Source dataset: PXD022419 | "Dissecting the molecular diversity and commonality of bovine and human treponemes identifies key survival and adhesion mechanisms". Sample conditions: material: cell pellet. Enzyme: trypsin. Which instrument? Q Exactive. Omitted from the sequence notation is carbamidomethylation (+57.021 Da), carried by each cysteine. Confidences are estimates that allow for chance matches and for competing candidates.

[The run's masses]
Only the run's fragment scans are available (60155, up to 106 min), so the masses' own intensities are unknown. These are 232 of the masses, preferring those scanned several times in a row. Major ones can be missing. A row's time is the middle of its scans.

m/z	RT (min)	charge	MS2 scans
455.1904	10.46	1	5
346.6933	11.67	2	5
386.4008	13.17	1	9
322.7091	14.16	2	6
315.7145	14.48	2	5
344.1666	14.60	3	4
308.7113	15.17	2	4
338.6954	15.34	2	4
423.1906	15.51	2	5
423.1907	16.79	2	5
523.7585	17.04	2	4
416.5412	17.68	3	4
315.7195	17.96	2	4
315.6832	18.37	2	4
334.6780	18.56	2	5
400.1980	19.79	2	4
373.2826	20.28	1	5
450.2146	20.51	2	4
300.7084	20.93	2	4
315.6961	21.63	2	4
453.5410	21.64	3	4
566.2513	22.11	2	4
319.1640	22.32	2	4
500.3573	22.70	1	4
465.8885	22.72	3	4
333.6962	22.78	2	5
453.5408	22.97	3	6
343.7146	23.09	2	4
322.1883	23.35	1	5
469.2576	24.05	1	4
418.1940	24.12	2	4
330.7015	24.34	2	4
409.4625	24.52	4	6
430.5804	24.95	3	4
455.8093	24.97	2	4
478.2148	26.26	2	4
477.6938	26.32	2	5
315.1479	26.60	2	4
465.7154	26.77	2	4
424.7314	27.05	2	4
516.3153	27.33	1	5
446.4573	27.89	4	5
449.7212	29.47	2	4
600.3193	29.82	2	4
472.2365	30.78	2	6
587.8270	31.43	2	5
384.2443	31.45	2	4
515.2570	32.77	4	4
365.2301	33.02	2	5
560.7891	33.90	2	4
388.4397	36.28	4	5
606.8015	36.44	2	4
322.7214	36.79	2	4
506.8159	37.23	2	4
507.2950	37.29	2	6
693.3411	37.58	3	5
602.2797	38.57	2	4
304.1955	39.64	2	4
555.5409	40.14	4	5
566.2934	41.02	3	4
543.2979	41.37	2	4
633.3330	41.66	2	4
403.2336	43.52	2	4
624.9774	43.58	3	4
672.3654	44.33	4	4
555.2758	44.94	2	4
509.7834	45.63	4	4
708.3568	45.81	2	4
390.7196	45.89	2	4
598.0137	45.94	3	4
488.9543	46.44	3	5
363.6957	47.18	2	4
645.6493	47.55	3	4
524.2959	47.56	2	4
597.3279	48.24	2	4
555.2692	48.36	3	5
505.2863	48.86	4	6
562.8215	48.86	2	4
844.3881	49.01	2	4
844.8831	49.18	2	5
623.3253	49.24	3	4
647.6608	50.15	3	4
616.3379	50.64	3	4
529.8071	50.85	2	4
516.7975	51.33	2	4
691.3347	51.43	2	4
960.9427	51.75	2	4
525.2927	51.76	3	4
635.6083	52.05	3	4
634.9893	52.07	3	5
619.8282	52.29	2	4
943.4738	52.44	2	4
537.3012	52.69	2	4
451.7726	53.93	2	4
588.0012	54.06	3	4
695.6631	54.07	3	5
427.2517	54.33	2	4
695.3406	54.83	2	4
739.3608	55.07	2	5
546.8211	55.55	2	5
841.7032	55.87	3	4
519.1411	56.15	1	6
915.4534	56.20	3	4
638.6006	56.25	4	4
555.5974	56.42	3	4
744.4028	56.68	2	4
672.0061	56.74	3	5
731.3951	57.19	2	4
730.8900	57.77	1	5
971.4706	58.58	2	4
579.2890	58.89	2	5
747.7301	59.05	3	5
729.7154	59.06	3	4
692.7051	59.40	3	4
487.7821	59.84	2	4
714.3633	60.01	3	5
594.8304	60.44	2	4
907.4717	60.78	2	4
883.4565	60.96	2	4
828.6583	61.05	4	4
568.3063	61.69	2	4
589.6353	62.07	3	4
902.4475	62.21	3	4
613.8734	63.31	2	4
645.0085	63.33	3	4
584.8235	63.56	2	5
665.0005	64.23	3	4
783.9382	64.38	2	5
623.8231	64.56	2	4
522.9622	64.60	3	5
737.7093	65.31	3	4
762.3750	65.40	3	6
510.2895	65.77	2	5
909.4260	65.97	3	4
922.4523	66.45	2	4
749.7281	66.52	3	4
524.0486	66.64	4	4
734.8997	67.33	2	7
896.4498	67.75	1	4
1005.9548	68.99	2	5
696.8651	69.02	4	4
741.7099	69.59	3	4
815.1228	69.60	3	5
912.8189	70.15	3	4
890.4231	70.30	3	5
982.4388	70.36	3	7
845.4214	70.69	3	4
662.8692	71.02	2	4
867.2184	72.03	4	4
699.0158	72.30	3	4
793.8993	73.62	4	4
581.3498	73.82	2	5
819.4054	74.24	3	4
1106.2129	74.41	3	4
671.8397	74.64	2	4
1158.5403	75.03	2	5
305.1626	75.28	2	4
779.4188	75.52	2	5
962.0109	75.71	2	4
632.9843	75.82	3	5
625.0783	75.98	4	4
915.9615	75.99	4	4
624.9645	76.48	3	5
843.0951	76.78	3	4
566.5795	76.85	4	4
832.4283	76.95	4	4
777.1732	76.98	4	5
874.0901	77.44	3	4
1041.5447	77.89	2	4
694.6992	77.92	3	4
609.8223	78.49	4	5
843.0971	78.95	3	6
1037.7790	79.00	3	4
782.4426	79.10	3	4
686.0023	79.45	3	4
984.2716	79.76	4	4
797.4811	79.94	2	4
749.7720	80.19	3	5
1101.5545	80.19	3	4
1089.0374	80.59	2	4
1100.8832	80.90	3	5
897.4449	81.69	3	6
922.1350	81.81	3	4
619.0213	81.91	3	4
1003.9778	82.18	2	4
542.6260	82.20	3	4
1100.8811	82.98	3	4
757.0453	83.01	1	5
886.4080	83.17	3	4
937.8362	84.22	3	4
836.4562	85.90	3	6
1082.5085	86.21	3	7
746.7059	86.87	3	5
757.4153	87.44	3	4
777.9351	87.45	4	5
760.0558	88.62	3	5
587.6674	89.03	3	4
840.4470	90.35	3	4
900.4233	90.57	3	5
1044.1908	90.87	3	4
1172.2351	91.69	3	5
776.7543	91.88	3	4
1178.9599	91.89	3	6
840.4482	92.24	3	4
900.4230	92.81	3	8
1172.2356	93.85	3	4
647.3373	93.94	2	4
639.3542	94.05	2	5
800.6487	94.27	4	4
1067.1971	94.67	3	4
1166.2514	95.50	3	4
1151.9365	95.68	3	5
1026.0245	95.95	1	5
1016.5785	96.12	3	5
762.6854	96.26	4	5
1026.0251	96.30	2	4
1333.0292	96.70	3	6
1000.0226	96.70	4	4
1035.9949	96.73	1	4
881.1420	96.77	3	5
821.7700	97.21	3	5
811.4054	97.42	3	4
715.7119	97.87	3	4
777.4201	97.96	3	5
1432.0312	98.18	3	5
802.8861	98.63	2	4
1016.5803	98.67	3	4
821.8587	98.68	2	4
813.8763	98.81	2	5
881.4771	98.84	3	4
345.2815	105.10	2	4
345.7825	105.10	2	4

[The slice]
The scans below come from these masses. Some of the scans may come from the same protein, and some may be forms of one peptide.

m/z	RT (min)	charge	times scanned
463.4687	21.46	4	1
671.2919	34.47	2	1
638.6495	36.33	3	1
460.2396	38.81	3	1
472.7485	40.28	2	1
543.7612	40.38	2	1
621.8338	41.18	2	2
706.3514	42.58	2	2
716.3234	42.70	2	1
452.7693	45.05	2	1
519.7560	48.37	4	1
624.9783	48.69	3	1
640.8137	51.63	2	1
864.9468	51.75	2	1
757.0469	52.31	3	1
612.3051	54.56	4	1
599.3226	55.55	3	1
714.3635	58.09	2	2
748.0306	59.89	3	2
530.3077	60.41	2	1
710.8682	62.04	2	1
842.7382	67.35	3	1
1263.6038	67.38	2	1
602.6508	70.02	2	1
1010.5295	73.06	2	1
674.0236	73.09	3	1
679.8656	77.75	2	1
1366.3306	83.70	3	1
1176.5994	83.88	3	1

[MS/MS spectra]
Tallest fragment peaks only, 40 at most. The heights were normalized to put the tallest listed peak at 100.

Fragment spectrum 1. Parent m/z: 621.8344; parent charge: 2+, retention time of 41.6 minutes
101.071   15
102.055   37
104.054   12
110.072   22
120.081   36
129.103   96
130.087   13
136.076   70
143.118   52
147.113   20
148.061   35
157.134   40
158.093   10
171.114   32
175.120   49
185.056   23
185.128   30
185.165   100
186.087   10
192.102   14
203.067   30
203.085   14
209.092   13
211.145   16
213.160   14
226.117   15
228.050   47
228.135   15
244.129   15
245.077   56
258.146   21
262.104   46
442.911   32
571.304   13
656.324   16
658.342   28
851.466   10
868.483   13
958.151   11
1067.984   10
Proposed sequence: LVDKDSPLLNE
Match confidence: very high
Ion assignments: imm E at 102.055, y1 at 148.061, a2 at 185.165, b2 at 213.160, y2-NH3 at 245.077, y2 at 262.104, b5 at 571.304, b6 at 658.342, b8 at 868.483

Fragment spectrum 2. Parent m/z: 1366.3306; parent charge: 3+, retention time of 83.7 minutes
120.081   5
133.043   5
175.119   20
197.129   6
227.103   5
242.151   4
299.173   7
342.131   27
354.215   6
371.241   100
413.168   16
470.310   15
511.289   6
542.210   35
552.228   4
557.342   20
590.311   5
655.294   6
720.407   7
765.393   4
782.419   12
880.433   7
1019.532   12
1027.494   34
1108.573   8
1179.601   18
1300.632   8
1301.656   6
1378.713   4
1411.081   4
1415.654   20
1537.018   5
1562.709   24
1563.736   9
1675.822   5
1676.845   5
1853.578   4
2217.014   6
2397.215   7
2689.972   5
Proposed sequence: LQGLQQNPSAAAIESLCVPEDAEIFDSSVFCYSVPVR
Match confidence: high
Ion assignments: imm F at 120.081, imm C(cam) at 133.043, y1 at 175.119, internal VP at 197.129, internal PE at 227.103, b2 at 242.151, b3 at 299.173, internal PED at 342.131, y3-NH3 at 354.215, y3 at 371.241, internal PEDA at 413.168, y4 at 470.310, internal PSAAAI at 511.289, internal PEDAE at 542.210, y5 at 557.342, internal PEDAEI at 655.294, y6 at 720.407, b7-NH3 at 765.393, b7 at 782.419, y7 at 880.433, b10-H2O at 1019.532, y8 at 1027.494, b11 at 1108.573, b12 at 1179.601, y11 at 1300.632, y12 at 1415.654, y14 at 1675.822, y19 at 2217.014

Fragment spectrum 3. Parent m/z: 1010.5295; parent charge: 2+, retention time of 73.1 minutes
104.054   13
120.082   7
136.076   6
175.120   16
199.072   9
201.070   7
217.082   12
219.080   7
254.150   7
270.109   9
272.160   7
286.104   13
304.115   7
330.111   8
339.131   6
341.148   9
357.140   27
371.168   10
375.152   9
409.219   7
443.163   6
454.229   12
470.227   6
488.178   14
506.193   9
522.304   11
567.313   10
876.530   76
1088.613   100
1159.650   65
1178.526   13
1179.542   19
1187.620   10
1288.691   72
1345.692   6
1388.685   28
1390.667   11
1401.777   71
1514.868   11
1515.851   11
Proposed sequence: MSESAIIEAPDGALIIFSR
Match confidence: very high
Ion assignments: imm M at 104.054, imm F at 120.082, y1 at 175.120, internal SE-H2O at 199.072, b2-H2O at 201.070, internal SE at 217.082, b2 at 219.080, internal SAI-H2O at 254.150, internal PDG at 270.109, internal SAI at 272.160, internal SES-H2O at 286.104, internal SES at 304.115, b3-H2O at 330.111, internal APDG at 341.148, internal SESA at 375.152, y3 at 409.219, internal PDGAL at 454.229, b5-H2O at 488.178, b5 at 506.193, y4 at 522.304, internal PDGALI at 567.313, y8 at 876.530, y10 at 1088.613, y11 at 1159.650, y12 at 1288.691, y13 at 1401.777, y14 at 1514.868

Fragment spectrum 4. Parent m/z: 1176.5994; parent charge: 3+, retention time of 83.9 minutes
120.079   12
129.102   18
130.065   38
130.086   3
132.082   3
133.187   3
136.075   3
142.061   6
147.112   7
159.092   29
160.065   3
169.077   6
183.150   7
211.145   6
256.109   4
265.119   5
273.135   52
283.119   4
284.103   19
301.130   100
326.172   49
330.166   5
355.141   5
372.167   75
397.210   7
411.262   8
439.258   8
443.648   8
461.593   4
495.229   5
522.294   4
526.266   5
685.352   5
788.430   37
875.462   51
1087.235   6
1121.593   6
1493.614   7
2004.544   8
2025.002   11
Proposed sequence: NWAAPLDITYMVKPADELSGSFFVSPTCGLLK
Match confidence: low
Ion assignments: imm F at 120.079, y1-H2O at 129.102, y1-NH3 at 130.086, imm Y at 136.075, y1 at 147.112, imm W at 159.092, internal PL-CO at 183.150, internal PL at 211.145, internal TY at 265.119, a2 at 273.135, b2-H2O at 283.119, b2-NH3 at 284.103, b2 at 301.130, internal PLD at 326.172, internal DIT at 330.166, b3-NH3 at 355.141, b3 at 372.167, internal APLD at 397.210, internal TYMV at 495.229, y7 at 788.430, y8 at 875.462, y10 at 1121.593, y19 at 2025.002

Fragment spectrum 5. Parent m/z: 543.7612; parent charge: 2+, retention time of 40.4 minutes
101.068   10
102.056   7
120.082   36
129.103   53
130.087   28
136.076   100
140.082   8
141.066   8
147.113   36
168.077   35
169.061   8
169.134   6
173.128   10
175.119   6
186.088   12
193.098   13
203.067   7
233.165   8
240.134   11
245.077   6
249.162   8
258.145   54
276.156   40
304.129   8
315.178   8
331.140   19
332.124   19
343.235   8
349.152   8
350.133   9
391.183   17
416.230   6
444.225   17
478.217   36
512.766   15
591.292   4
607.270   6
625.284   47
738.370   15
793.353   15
Proposed sequence: QGYLFSDEK
Match confidence: very high
Ion assignments: imm E at 102.056, imm F at 120.082, y1-H2O at 129.103, y1-NH3 at 130.087, imm Y at 136.076, y1 at 147.113, b2-H2O at 168.077, b2-NH3 at 169.061, b2 at 186.088, internal SD at 203.067, internal DE at 245.077, y2-H2O at 258.145, y2 at 276.156, b3-H2O at 331.140, b3-NH3 at 332.124, b3 at 349.152, internal FSD at 350.133, y3 at 391.183, b4-H2O at 444.225, y4 at 478.217, b5-H2O at 591.292, y5-H2O at 607.270, y5 at 625.284, y6 at 738.370, b7-H2O at 793.353

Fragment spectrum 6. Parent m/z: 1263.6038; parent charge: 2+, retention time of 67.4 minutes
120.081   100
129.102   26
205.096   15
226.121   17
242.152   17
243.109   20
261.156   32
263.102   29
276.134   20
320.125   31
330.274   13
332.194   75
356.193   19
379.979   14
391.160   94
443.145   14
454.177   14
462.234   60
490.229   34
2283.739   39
Proposed sequence: AGFDVIECSIDGNQGYLQNIANK
Match confidence: low
Ion assignments: imm F at 120.081, y1-H2O at 129.102, internal GF at 205.096, internal LQ at 242.152, internal NQ at 243.109, y2 at 261.156, internal FD at 263.102, b3 at 276.134, internal GFD at 320.125, y3 at 332.194, internal LQN at 356.193, b4 at 391.160, a5 at 462.234, b5 at 490.229

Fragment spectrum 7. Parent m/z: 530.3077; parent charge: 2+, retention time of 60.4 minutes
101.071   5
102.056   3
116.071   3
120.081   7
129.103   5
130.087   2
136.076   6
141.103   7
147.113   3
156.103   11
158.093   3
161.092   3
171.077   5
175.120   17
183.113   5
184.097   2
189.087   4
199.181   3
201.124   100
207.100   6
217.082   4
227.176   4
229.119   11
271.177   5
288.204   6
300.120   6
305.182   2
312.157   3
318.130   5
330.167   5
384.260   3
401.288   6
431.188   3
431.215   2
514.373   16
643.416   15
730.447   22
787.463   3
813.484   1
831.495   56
Proposed sequence: DITSEILLR
Match confidence: very high
Ion assignments: imm E at 102.056, y1-NH3 at 158.093, internal TS-CO at 161.092, internal TS-H2O at 171.077, y1 at 175.120, internal TS at 189.087, internal IL-CO at 199.181, a2 at 201.124, internal SE at 217.082, internal IL at 227.176, b2 at 229.119, y2-NH3 at 271.177, y2 at 288.204, internal TSE-H2O at 300.120, b3-H2O at 312.157, internal TSE at 318.130, b3 at 330.167, y3-NH3 at 384.260, y3 at 401.288, internal ITSE at 431.215, y4 at 514.373, y5 at 643.416, y6 at 730.447, y7-H2O at 813.484, y7 at 831.495

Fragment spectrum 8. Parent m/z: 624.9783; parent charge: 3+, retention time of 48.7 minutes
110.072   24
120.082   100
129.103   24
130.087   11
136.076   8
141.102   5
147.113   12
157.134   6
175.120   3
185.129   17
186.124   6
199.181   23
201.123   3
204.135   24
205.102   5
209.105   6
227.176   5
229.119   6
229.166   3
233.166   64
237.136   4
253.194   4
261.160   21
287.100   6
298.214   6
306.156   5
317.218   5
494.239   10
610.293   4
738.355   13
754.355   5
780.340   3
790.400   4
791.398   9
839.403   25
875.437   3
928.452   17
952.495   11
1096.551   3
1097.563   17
Proposed sequence: VHEQPYMIAATDLEGAK
Match confidence: high
Ion assignments: imm H at 110.072, y1-H2O at 129.103, y1-NH3 at 130.087, imm Y at 136.076, y1 at 147.113, y2-NH3 at 201.123, b2 at 237.136, b4 at 494.239, b6 at 754.355
Probably mixed in: IAIITGASSGFGR/2 at m/z 625.35, with y1 at 175.120, b2 at 185.129, b3 at 298.214, y6 at 610.293, y8 at 738.355, y9 at 839.403, y10 at 952.495

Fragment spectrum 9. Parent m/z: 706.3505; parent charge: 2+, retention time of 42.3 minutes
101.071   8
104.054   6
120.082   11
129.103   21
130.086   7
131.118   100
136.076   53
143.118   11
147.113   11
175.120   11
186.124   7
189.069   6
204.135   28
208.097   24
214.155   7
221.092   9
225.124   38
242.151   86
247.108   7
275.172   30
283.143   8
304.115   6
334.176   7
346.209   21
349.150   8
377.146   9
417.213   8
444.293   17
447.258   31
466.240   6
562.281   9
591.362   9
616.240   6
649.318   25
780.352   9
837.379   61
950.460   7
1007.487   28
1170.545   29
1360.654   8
Proposed sequence: LQYGIGMSDTAAGK
Match confidence: very high
Ion assignments: imm Q at 101.071, imm M at 104.054, y1-H2O at 129.103, y1-NH3 at 130.086, imm Y at 136.076, y1 at 147.113, y2-H2O at 186.124, internal GM at 189.069, y2 at 204.135, a2 at 214.155, internal YG at 221.092, b2-NH3 at 225.124, b2 at 242.151, y3 at 275.172, internal SDT at 304.115, internal YGI at 334.176, y4 at 346.209, internal QYG at 349.150, y5 at 447.258, y6 at 562.281, y7 at 649.318, y8 at 780.352, y9 at 837.379, y10 at 950.460, y11 at 1007.487, y12 at 1170.545

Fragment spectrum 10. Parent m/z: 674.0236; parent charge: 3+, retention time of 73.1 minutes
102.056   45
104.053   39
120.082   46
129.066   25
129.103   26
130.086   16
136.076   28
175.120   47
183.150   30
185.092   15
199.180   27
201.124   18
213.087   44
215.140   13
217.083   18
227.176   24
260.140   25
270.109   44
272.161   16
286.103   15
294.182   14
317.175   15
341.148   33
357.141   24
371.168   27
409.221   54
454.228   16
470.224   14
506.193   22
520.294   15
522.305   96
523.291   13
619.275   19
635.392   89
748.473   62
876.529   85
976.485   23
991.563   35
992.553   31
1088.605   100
The same neutral mass as scan 3, in a different charge state and at about the same time. Shared peaks include scan 3's b5, y1, y3, y4, y8 and y10.
Proposed sequence: MSESAIIEAPDGALIIFSR
Match confidence: very high
Ion assignments: imm E at 102.056, imm M at 104.053, imm F at 120.082, internal GA at 129.066, y1 at 175.120, internal PD-CO at 185.092, internal II-CO at 199.180, internal PD at 213.087, internal SE at 217.083, internal II at 227.176, internal PDG at 270.109, internal SAI at 272.161, internal APDG at 341.148, y3 at 409.221, internal PDGAL at 454.228, b5 at 506.193, y4 at 522.305, b6 at 619.275, y5 at 635.392, y6 at 748.473, y8 at 876.529, y9 at 991.563, y10 at 1088.605

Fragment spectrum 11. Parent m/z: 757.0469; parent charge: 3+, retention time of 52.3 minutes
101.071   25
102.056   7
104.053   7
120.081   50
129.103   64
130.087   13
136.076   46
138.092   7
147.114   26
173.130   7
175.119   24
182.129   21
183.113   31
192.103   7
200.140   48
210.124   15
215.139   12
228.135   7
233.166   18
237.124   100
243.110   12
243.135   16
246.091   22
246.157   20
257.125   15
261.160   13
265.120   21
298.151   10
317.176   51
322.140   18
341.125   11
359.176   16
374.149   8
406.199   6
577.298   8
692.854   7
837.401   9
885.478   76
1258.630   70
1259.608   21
Proposed sequence: TYGANMIFIPSNADEKIQEK
Match confidence: low
Ion assignments: imm Q at 101.071, imm E at 102.056, imm M at 104.053, imm F at 120.081, y1-H2O at 129.103, y1-NH3 at 130.087, imm Y at 136.076, y1 at 147.114, a2 at 237.124, internal GAN at 243.110, b2 at 265.120, b3 at 322.140, internal NMI at 359.176, internal GANM at 374.149, y11 at 1258.630

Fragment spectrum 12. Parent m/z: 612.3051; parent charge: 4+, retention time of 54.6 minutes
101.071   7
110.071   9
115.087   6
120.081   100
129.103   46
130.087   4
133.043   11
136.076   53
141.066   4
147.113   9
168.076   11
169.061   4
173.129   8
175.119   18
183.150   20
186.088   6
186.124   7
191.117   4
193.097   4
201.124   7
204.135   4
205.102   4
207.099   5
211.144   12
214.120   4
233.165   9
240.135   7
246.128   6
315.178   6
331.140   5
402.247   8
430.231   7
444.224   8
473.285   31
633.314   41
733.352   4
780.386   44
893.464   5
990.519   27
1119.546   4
Proposed sequence: QGYLFSDEKMKEPLFCAQVR
Match confidence: high
Ion assignments: a1 at 101.071, imm F at 120.081, imm C(cam) at 133.043, imm Y at 136.076, b2-H2O at 168.076, b2-NH3 at 169.061, y1 at 175.119, internal PL-CO at 183.150, b2 at 186.088, internal PL at 211.144, b3-H2O at 331.140, y3 at 402.247, b4-H2O at 444.224, y4 at 473.285, y5 at 633.314, y6 at 780.386, y7 at 893.464, y8 at 990.519

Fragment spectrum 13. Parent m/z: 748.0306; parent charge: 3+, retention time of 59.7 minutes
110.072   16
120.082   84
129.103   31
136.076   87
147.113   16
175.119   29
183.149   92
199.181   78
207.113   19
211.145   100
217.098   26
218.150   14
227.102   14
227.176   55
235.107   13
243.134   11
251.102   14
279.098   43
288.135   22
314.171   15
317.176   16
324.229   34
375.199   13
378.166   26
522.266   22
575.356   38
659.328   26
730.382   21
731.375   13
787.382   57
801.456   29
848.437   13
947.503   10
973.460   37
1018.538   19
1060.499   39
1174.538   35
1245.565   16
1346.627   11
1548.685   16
Proposed sequence: LLFSAYGGSTANSWGAHFAER
Match confidence: very high
Ion assignments: imm H at 110.072, imm F at 120.082, imm Y at 136.076, y1 at 175.119, a2 at 199.181, internal FS-CO at 207.113, internal FS-H2O at 217.098, b2 at 227.176, internal FS at 235.107, y3 at 375.199, y4 at 522.266, y5 at 659.328, y7 at 787.382, y8 at 973.460, y9 at 1060.499, y10 at 1174.538, y11 at 1245.565, y12 at 1346.627
Probably mixed in: YDVVAVVDLSTDAK/2 at m/z 747.89, with y1 at 147.113, y2 at 218.150, b2 at 279.098, b3 at 378.166, y8 at 848.437, y9 at 947.503, y10 at 1018.538

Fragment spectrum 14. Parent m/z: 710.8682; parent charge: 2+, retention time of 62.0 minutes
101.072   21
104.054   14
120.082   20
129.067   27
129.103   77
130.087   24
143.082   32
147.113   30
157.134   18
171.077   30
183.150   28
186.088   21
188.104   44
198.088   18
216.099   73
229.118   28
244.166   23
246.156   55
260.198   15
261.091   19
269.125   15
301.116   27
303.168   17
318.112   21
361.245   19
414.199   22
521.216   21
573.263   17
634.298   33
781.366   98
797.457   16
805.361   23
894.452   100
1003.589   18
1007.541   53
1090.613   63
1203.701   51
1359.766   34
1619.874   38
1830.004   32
Proposed sequence: LDGQLLFICDAR
Match confidence: very high
Ion assignments: imm Q at 101.072, imm F at 120.082, b2 at 229.118, y2 at 246.156, internal DGQ at 301.116, b4 at 414.199, y4 at 521.216, y5 at 634.298, y6 at 781.366, y7 at 894.452, y8 at 1007.541
Probably mixed in: NTAIEQLKNPIMEGVLSADKNTITIK/4 at m/z 711.14, with y1 at 147.113, b2 at 216.099, y2 at 260.198, y3 at 361.245, y10 at 1090.613, y11 at 1203.701, y15 at 1619.874, y17 at 1830.004

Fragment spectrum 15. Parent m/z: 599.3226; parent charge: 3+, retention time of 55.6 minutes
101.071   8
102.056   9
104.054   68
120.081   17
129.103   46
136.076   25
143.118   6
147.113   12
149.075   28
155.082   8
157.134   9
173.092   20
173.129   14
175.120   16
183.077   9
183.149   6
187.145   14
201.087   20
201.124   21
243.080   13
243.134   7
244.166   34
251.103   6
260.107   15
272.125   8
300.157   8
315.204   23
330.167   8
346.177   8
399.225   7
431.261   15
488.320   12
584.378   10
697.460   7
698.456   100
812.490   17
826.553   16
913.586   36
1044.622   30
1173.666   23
Proposed sequence: MQYSLEMSKPISLIR
Match confidence: very high
Ion assignments: imm Q at 101.071, imm E at 102.056, imm M at 104.054, imm Y at 136.076, internal SL-CO at 173.129, y1 at 175.120, internal SL at 201.124, b2-NH3 at 243.080, internal LE at 243.134, internal YS at 251.103, b2 at 260.107, internal SLE at 330.167, y4 at 488.320, y5-NH3 at 584.378, y6 at 698.456, y7 at 826.553, y8 at 913.586, y9 at 1044.622, y10 at 1173.666
Probably mixed in: EAALDLGLVAPK/2 at m/z 598.85, with y1 at 147.113, b2 at 201.087, y2 at 244.166, b3 at 272.125, y3 at 315.204, y7 at 697.460, y8 at 812.490

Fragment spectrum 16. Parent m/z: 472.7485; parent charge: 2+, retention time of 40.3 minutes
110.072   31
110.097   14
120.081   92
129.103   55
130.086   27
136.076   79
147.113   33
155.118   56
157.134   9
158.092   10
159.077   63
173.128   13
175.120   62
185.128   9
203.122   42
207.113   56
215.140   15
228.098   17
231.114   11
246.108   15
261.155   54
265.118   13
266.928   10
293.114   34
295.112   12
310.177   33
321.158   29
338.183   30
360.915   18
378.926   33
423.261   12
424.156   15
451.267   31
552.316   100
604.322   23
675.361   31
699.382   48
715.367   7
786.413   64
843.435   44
Proposed sequence: TGSFTLYR
Match confidence: very high
Ion assignments: imm F at 120.081, imm Y at 136.076, y1-NH3 at 158.092, b2 at 159.077, y1 at 175.120, internal TL at 215.140, b3-H2O at 228.098, b3 at 246.108, y2-NH3 at 321.158, y2 at 338.183, y3 at 451.267, y4 at 552.316, y5 at 699.382, y6 at 786.413, y7 at 843.435

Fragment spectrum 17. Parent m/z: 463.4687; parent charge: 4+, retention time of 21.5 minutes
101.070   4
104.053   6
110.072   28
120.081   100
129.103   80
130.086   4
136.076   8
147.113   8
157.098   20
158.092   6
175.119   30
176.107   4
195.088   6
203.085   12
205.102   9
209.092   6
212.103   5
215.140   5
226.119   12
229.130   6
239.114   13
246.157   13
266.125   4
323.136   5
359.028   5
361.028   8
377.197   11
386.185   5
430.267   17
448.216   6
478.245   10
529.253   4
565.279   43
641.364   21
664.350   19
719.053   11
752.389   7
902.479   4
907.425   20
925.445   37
Proposed sequence: FTHQDDNSNKVSTMAR
Match confidence: high
Ion assignments: imm M at 104.053, imm H at 110.072, imm F at 120.081, y1-NH3 at 158.092, y1 at 175.119, internal MA at 203.085, y2-NH3 at 229.130, internal TH at 239.114, y2 at 246.157, internal HQ at 266.125, y3 at 377.197, b3 at 386.185, y4 at 478.245, y5 at 565.279, y6 at 664.350

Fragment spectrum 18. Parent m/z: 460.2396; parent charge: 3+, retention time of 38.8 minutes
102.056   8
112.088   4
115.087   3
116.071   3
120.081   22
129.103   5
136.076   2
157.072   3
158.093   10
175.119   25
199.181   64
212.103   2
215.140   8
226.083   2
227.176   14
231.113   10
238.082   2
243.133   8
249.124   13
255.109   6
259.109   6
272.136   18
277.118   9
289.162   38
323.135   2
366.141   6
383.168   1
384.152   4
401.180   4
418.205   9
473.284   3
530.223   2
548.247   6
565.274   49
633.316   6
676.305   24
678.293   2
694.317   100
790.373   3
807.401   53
Compared with scan 12, this peptide measures about 1067.49 Da lighter. Recurring here: scan 12's y1, y4 and y5.
Proposed sequence: MKEPLFCAQVR
Match confidence: high
Ion assignments: imm E at 102.056, imm R-NH3 at 112.088, imm F at 120.081, y1-NH3 at 158.093, y1 at 175.119, y4 at 473.284, y5 at 633.316
Probably mixed in: ILEFENR/2 at m/z 460.75, with b2 at 227.176, y2 at 289.162, y3 at 418.205, y4 at 565.274, y5 at 694.317, y6 at 807.401

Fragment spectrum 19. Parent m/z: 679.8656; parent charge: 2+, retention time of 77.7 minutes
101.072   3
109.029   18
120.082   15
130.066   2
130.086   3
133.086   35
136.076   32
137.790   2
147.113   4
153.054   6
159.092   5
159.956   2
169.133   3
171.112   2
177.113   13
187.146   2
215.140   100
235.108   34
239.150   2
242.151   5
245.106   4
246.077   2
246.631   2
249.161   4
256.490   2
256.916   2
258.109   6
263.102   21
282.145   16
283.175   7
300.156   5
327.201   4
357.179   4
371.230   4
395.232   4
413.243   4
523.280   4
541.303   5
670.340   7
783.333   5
Proposed sequence: no reliable match

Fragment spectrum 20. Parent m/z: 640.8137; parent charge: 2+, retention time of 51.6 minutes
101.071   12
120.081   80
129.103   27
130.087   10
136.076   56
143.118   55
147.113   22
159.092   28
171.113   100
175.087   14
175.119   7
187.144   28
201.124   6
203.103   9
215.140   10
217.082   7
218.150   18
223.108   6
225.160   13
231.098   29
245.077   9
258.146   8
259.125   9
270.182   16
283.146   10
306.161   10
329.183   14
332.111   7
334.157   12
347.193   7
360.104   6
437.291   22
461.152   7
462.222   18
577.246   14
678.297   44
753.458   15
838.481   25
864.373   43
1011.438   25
Proposed sequence: VAVFWTDDEAK
Match confidence: very high
Ion assignments: imm F at 120.081, y1-H2O at 129.103, y1-NH3 at 130.087, a2 at 143.118, y1 at 147.113, imm W at 159.092, b2 at 171.113, y2-NH3 at 201.124, internal TD at 217.082, y2 at 218.150, internal DE at 245.077, b3 at 270.182, internal FW-CO at 306.161, y3-H2O at 329.183, internal TDD at 332.111, internal FW at 334.157, y3 at 347.193, internal DDE at 360.104, internal TDDE at 461.152, y4 at 462.222, y5 at 577.246, y6 at 678.297, y7 at 864.373, y8 at 1011.438

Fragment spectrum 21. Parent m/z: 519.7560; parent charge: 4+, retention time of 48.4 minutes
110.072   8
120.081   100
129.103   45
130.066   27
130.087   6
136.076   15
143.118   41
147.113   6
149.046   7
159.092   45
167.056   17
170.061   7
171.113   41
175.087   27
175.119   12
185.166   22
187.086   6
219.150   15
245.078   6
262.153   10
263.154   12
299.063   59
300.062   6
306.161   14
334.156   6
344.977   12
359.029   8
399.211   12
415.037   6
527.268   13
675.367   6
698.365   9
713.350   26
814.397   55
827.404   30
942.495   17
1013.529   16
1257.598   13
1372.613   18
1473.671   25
Against scan 20, this peptide measures about 795.38 Da heavier. The peaks in common include that scan's b2. Shifted by that mass: that scan's y1 to 942.495 (y7 here), y2 to 1013.529 (y8 here), y4 to 1257.598 (y10 here), y6 to 1473.671 (y12 here).
Proposed sequence: VAVFWTDDEAKTWQHSR
Match confidence: very high
Ion assignments: imm H at 110.072, imm F at 120.081, a2 at 143.118, imm W at 159.092, b2 at 171.113, y1 at 175.119, internal DE at 245.078, y2 at 262.153, internal FW-CO at 306.161, internal FW at 334.156, y3 at 399.211, y4 at 527.268, y5 at 713.350, y6 at 814.397, y7 at 942.495, y8 at 1013.529, y10 at 1257.598, y12 at 1473.671

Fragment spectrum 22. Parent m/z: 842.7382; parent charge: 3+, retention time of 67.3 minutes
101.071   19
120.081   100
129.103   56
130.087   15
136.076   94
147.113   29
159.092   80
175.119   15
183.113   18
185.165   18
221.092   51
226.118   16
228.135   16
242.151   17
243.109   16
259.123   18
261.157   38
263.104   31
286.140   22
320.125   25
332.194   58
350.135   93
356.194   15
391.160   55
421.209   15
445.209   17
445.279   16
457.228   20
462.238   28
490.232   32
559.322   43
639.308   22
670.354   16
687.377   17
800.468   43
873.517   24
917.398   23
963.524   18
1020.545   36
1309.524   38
Proposed sequence: AGFDVIECSIDGNQGYLQNIANK
Match confidence: very high
Ion assignments: a2 at 101.071, imm F at 120.081, y1-H2O at 129.103, y1-NH3 at 130.087, imm Y at 136.076, y1 at 147.113, internal GY at 221.092, internal NI at 228.135, internal LQ at 242.151, internal NQ at 243.109, y2 at 261.157, internal FD at 263.104, internal IDG at 286.140, internal GFD at 320.125, y3 at 332.194, internal LQN at 356.194, b4 at 391.160, y4 at 445.279, internal DVIE at 457.228, a5 at 462.238, b5 at 490.232, y5 at 559.322, y6-NH3 at 670.354, y6 at 687.377, y7 at 800.468, y8 at 963.524, y9 at 1020.545

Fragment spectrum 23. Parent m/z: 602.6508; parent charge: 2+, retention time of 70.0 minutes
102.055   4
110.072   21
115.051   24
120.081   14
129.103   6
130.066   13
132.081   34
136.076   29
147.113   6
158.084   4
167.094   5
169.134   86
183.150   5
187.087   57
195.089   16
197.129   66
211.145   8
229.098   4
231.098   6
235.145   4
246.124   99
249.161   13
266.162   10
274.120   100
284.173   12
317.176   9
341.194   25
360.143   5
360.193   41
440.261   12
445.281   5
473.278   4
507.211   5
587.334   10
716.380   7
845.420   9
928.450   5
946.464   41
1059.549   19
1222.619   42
Proposed sequence: no peptide assigned
A peptide near this m/z would explain some peaks: SWIPVYITEEFVGHK/3 at m/z 602.32, with y1 at 147.113, b2 at 274.120, y2 at 284.173, y3 at 341.194, y4 at 440.261, y5 at 587.334, y7 at 845.420, y8 at 946.464, y9 at 1059.549

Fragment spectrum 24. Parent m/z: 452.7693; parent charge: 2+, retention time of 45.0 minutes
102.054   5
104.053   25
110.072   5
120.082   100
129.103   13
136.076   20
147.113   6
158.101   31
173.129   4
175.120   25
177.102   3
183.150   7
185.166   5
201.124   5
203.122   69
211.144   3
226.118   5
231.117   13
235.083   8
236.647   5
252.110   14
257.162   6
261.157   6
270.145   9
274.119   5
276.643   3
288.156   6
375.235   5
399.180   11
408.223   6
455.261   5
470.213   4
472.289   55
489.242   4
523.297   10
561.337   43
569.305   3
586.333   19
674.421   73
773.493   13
Proposed sequence: MVISSLVR
Match confidence: very high
Ion assignments: imm M at 104.053, internal IS-CO at 173.129, y1 at 175.120, internal IS at 201.124, a2 at 203.122, b2 at 231.117, y2-NH3 at 257.162, internal ISS-H2O at 270.145, internal ISS at 288.156, y5 at 561.337, y6 at 674.421, y7 at 773.493

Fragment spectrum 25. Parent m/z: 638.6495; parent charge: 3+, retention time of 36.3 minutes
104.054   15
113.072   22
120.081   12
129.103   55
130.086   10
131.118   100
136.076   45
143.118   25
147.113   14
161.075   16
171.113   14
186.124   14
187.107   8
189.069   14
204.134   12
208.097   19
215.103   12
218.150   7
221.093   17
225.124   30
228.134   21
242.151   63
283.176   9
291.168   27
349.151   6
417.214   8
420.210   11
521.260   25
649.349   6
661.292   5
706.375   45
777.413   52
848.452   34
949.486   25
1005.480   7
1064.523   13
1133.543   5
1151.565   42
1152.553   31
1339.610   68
Compared with scan 9, this peptide measures about 502.24 Da heavier. Shared peaks include that scan's b2, y1 and y2. Moved by the same mass: that scan's y3 to 777.413 (y8 here), y4 to 848.452 (y9 here), y5 to 949.486 (y10 here), y6 to 1064.523 (y11 here), y7 to 1151.565 (y12 here).
Proposed sequence: LQYGIGMSDTAAGKTESGK
Match confidence: very high
Ion assignments: imm M at 104.054, y1-H2O at 129.103, y1-NH3 at 130.086, imm Y at 136.076, internal GI-CO at 143.118, y1 at 147.113, internal GM-CO at 161.075, internal GI at 171.113, y2-H2O at 186.124, y2-NH3 at 187.107, internal GM at 189.069, y2 at 204.134, internal YG at 221.093, b2-NH3 at 225.124, internal GIG at 228.134, b2 at 242.151, y3 at 291.168, internal QYG at 349.151, y4 at 420.210, y5 at 521.260, y6 at 649.349, y7 at 706.375, y8 at 777.413, y9 at 848.452, y10 at 949.486, y11 at 1064.523, y12-H2O at 1133.543, y12 at 1151.565, y14 at 1339.610

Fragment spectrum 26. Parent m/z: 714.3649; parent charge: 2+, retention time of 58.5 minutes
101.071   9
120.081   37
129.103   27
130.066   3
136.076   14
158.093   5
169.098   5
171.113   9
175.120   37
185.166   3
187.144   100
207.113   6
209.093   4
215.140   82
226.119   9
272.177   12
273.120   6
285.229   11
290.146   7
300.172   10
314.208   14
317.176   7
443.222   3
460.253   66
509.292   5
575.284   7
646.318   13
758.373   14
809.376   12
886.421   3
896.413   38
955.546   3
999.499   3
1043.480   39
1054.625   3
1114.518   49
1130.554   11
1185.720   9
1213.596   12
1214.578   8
Proposed sequence: TLVAFSYAN(deam)GLDR
Match confidence: very high
Ion assignments: imm F at 120.081, imm Y at 136.076, y1-NH3 at 158.093, internal VA at 171.113, y1 at 175.120, a2 at 187.144, b2 at 215.140, y2-NH3 at 273.120, y2 at 290.146, b3 at 314.208, y4-NH3 at 443.222, y4 at 460.253, y5 at 575.284, y6 at 646.318, y7 at 809.376, y8 at 896.413, y9 at 1043.480, y10 at 1114.518, y11 at 1213.596

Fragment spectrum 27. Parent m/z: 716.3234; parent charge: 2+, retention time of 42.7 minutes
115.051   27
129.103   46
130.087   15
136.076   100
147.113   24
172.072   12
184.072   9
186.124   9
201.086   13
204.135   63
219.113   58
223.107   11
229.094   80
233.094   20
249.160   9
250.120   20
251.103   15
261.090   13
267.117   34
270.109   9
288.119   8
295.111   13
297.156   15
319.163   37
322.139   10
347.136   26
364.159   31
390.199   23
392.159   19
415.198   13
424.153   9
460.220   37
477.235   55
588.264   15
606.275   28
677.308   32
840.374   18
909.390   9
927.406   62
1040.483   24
Proposed sequence: GGNYLSYAESADGK
Match confidence: very high
Ion assignments: b2 at 115.051, y1-H2O at 129.103, y1-NH3 at 130.087, imm Y at 136.076, y1 at 147.113, internal GN at 172.072, y2-H2O at 186.124, internal AE at 201.086, y2 at 204.135, internal SY-CO at 223.107, b3 at 229.094, internal SY-H2O at 233.094, internal SY at 251.103, internal AES-H2O at 270.109, internal AES at 288.119, y3 at 319.163, internal SYA at 322.139, y4 at 390.199, b4 at 392.159, y5 at 477.235, y6-H2O at 588.264, y6 at 606.275, y7 at 677.308, y8 at 840.374, y9-H2O at 909.390, y9 at 927.406, y10 at 1040.483

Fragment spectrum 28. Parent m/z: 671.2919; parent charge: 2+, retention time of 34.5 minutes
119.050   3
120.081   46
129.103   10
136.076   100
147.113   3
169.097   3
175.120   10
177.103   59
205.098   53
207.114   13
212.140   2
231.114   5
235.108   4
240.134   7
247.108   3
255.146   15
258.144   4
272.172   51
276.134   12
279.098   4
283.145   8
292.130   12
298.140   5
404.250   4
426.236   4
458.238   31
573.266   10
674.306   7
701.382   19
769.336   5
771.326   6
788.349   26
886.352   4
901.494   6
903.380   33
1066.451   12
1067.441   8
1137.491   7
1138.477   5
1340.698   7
Proposed sequence: GFAYDNTDGEPR
Match confidence: very high
Ion assignments: imm F at 120.081, imm Y at 136.076, y1 at 175.120, a2 at 177.103, b2 at 205.098, internal AY-CO at 207.114, internal AY at 235.108, y2-NH3 at 255.146, y2 at 272.172, b3 at 276.134, internal YD at 279.098, y4 at 458.238, y5 at 573.266, y6 at 674.306, y7-NH3 at 771.326, y7 at 788.349, y8-NH3 at 886.352, y8 at 903.380, y9 at 1066.451, y10 at 1137.491

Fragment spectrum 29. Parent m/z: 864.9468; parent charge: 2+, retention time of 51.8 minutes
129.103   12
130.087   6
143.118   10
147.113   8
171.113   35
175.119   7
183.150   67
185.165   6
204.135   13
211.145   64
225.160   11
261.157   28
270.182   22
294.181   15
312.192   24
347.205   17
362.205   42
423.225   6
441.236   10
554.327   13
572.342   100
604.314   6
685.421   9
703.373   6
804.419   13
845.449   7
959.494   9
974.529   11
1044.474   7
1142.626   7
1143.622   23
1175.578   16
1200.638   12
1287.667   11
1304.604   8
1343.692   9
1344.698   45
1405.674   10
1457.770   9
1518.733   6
Proposed sequence: LPLTESENCLPLTGGK
Match confidence: very high
Ion assignments: y1-H2O at 129.103, y1-NH3 at 130.087, y1 at 147.113, a2 at 183.150, y2 at 204.135, b2 at 211.145, y3 at 261.157, internal PLT-H2O at 294.181, internal PLT at 312.192, y4 at 362.205, y8++ at 423.225, internal PLTE at 441.236, b5 at 554.327, y6 at 572.342, y7 at 685.421, y8 at 845.449, y9 at 959.494, b9 at 1044.474, y11 at 1175.578, y12 at 1304.604, y13 at 1405.674, y14 at 1518.733
Probably mixed in: VAVIGSGPAGLTVAADTAR/2 at m/z 863.48, with b2 at 171.113, y1 at 175.119, b3 at 270.182, y3 at 347.205, y7 at 703.373, y8 at 804.419, y10 at 974.529, y12 at 1142.626, y15 at 1343.692

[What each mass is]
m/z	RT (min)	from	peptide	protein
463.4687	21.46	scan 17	FTHQDDNSNKVSTMAR	exo-alpha-sialidase (A0AAE6M7P1)
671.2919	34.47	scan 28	GFAYDNTDGEPR	exo-alpha-sialidase (A0AAE6M7P1)
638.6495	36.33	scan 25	LQYGIGMSDTAAGKTESGK	exo-alpha-sialidase (A0AAE6M7P1)
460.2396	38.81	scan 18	MKEPLFCAQVR	exo-alpha-sialidase (A0AAE6M7P1)
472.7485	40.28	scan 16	TGSFTLYR	Uncharacterized protein (A0AAE6IUM6)
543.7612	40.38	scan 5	QGYLFSDEK	exo-alpha-sialidase (A0AAE6M7P1)
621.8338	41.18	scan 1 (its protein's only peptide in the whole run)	LVDKDSPLLNE	Sugar-binding domain protein (A0A0B7GX98) (rests on one peptide)
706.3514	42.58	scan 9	LQYGIGMSDTAAGK	exo-alpha-sialidase (A0AAE6M7P1)
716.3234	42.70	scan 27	GGNYLSYAESADGK	exo-alpha-sialidase (A0AAE6M7P1)
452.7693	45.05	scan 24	MVISSLVR	Efflux ABC transporter, permease protein (A0A0B7GYC3)
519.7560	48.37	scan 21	VAVFWTDDEAKTWQHSR	exo-alpha-sialidase (A0AAE6M7P1)
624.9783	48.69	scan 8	VHEQPYMIAATDLEGAK	Efflux ABC transporter, permease protein (A0A0B7GYC3)
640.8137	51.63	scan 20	VAVFWTDDEAK	exo-alpha-sialidase (A0AAE6M7P1)
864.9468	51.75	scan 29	LPLTESENCLPLTGGK	exo-alpha-sialidase (A0AAE6M7P1)
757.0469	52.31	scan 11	TYGANMIFIPSNADEKIQEK (uncertain)	Efflux ABC transporter, permease protein (A0A0B7GYC3), if the peptide is right
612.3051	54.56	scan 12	QGYLFSDEKMKEPLFCAQVR	exo-alpha-sialidase (A0AAE6M7P1)
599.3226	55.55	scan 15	MQYSLEMSKPISLIR	exo-alpha-sialidase (A0AAE6M7P1)
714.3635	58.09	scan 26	TLVAFSYAN(deam)GLDR	exo-alpha-sialidase (A0AAE6M7P1)
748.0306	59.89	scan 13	LLFSAYGGSTANSWGAHFAER	exo-alpha-sialidase (A0AAE6M7P1)
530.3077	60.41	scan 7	DITSEILLR	Uncharacterized protein (A0AAE6IUM6)
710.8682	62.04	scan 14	LDGQLLFICDAR	exo-alpha-sialidase (A0AAE6M7P1)
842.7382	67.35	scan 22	AGFDVIECSIDGNQGYLQNIANK	Efflux ABC transporter, permease protein (A0A0B7GYC3)
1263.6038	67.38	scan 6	AGFDVIECSIDGNQGYLQNIANK (uncertain)	Efflux ABC transporter, permease protein (A0A0B7GYC3), if the peptide is right
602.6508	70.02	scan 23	not assigned	-
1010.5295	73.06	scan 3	MSESAIIEAPDGALIIFSR	exo-alpha-sialidase (A0AAE6M7P1)
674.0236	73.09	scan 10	MSESAIIEAPDGALIIFSR	exo-alpha-sialidase (A0AAE6M7P1)
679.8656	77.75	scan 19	not assigned	-
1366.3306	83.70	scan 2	LQGLQQNPSAAAIESLCVPEDAEIFDSSVFCYSVPVR	exo-alpha-sialidase (A0AAE6M7P1)
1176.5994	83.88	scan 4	NWAAPLDITYMVKPADELSGSFFVSPTCGLLK (uncertain)	exo-alpha-sialidase (A0AAE6M7P1), if the peptide is right

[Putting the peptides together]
- Scans 2, 3, 5, 9, 10, 12, 13, 14, 15, 17, 18, 20, 21, 25, 26, 27, 28 and 29: 17 peptides of exo-alpha-sialidase (FUT82_13880, A0AAE6M7P1, Treponema phagedenis). These scans cover residues 1-15, 33-60, 93-111, 134-145, 155-191, 212-247, 264-277, 318-355, 364-382 and 432-444 of its 525 residues. Scan 4 may belong here too.
- Scans 7 and 16: 2 peptides of Uncharacterized protein (FUT82_10870, A0AAE6IUM6, Treponema phagedenis). These scans cover residues 43-50 and 172-180 of its 340 residues.
- Scans 8, 22 and 24: 3 peptides of Efflux ABC transporter, permease protein (TPHV1_40110, A0A0B7GYC3, Treponema phagedenis). These scans cover residues 10-17, 102-118 and 202-224 of its 378 residues. Scans 6 and 11 may belong here too.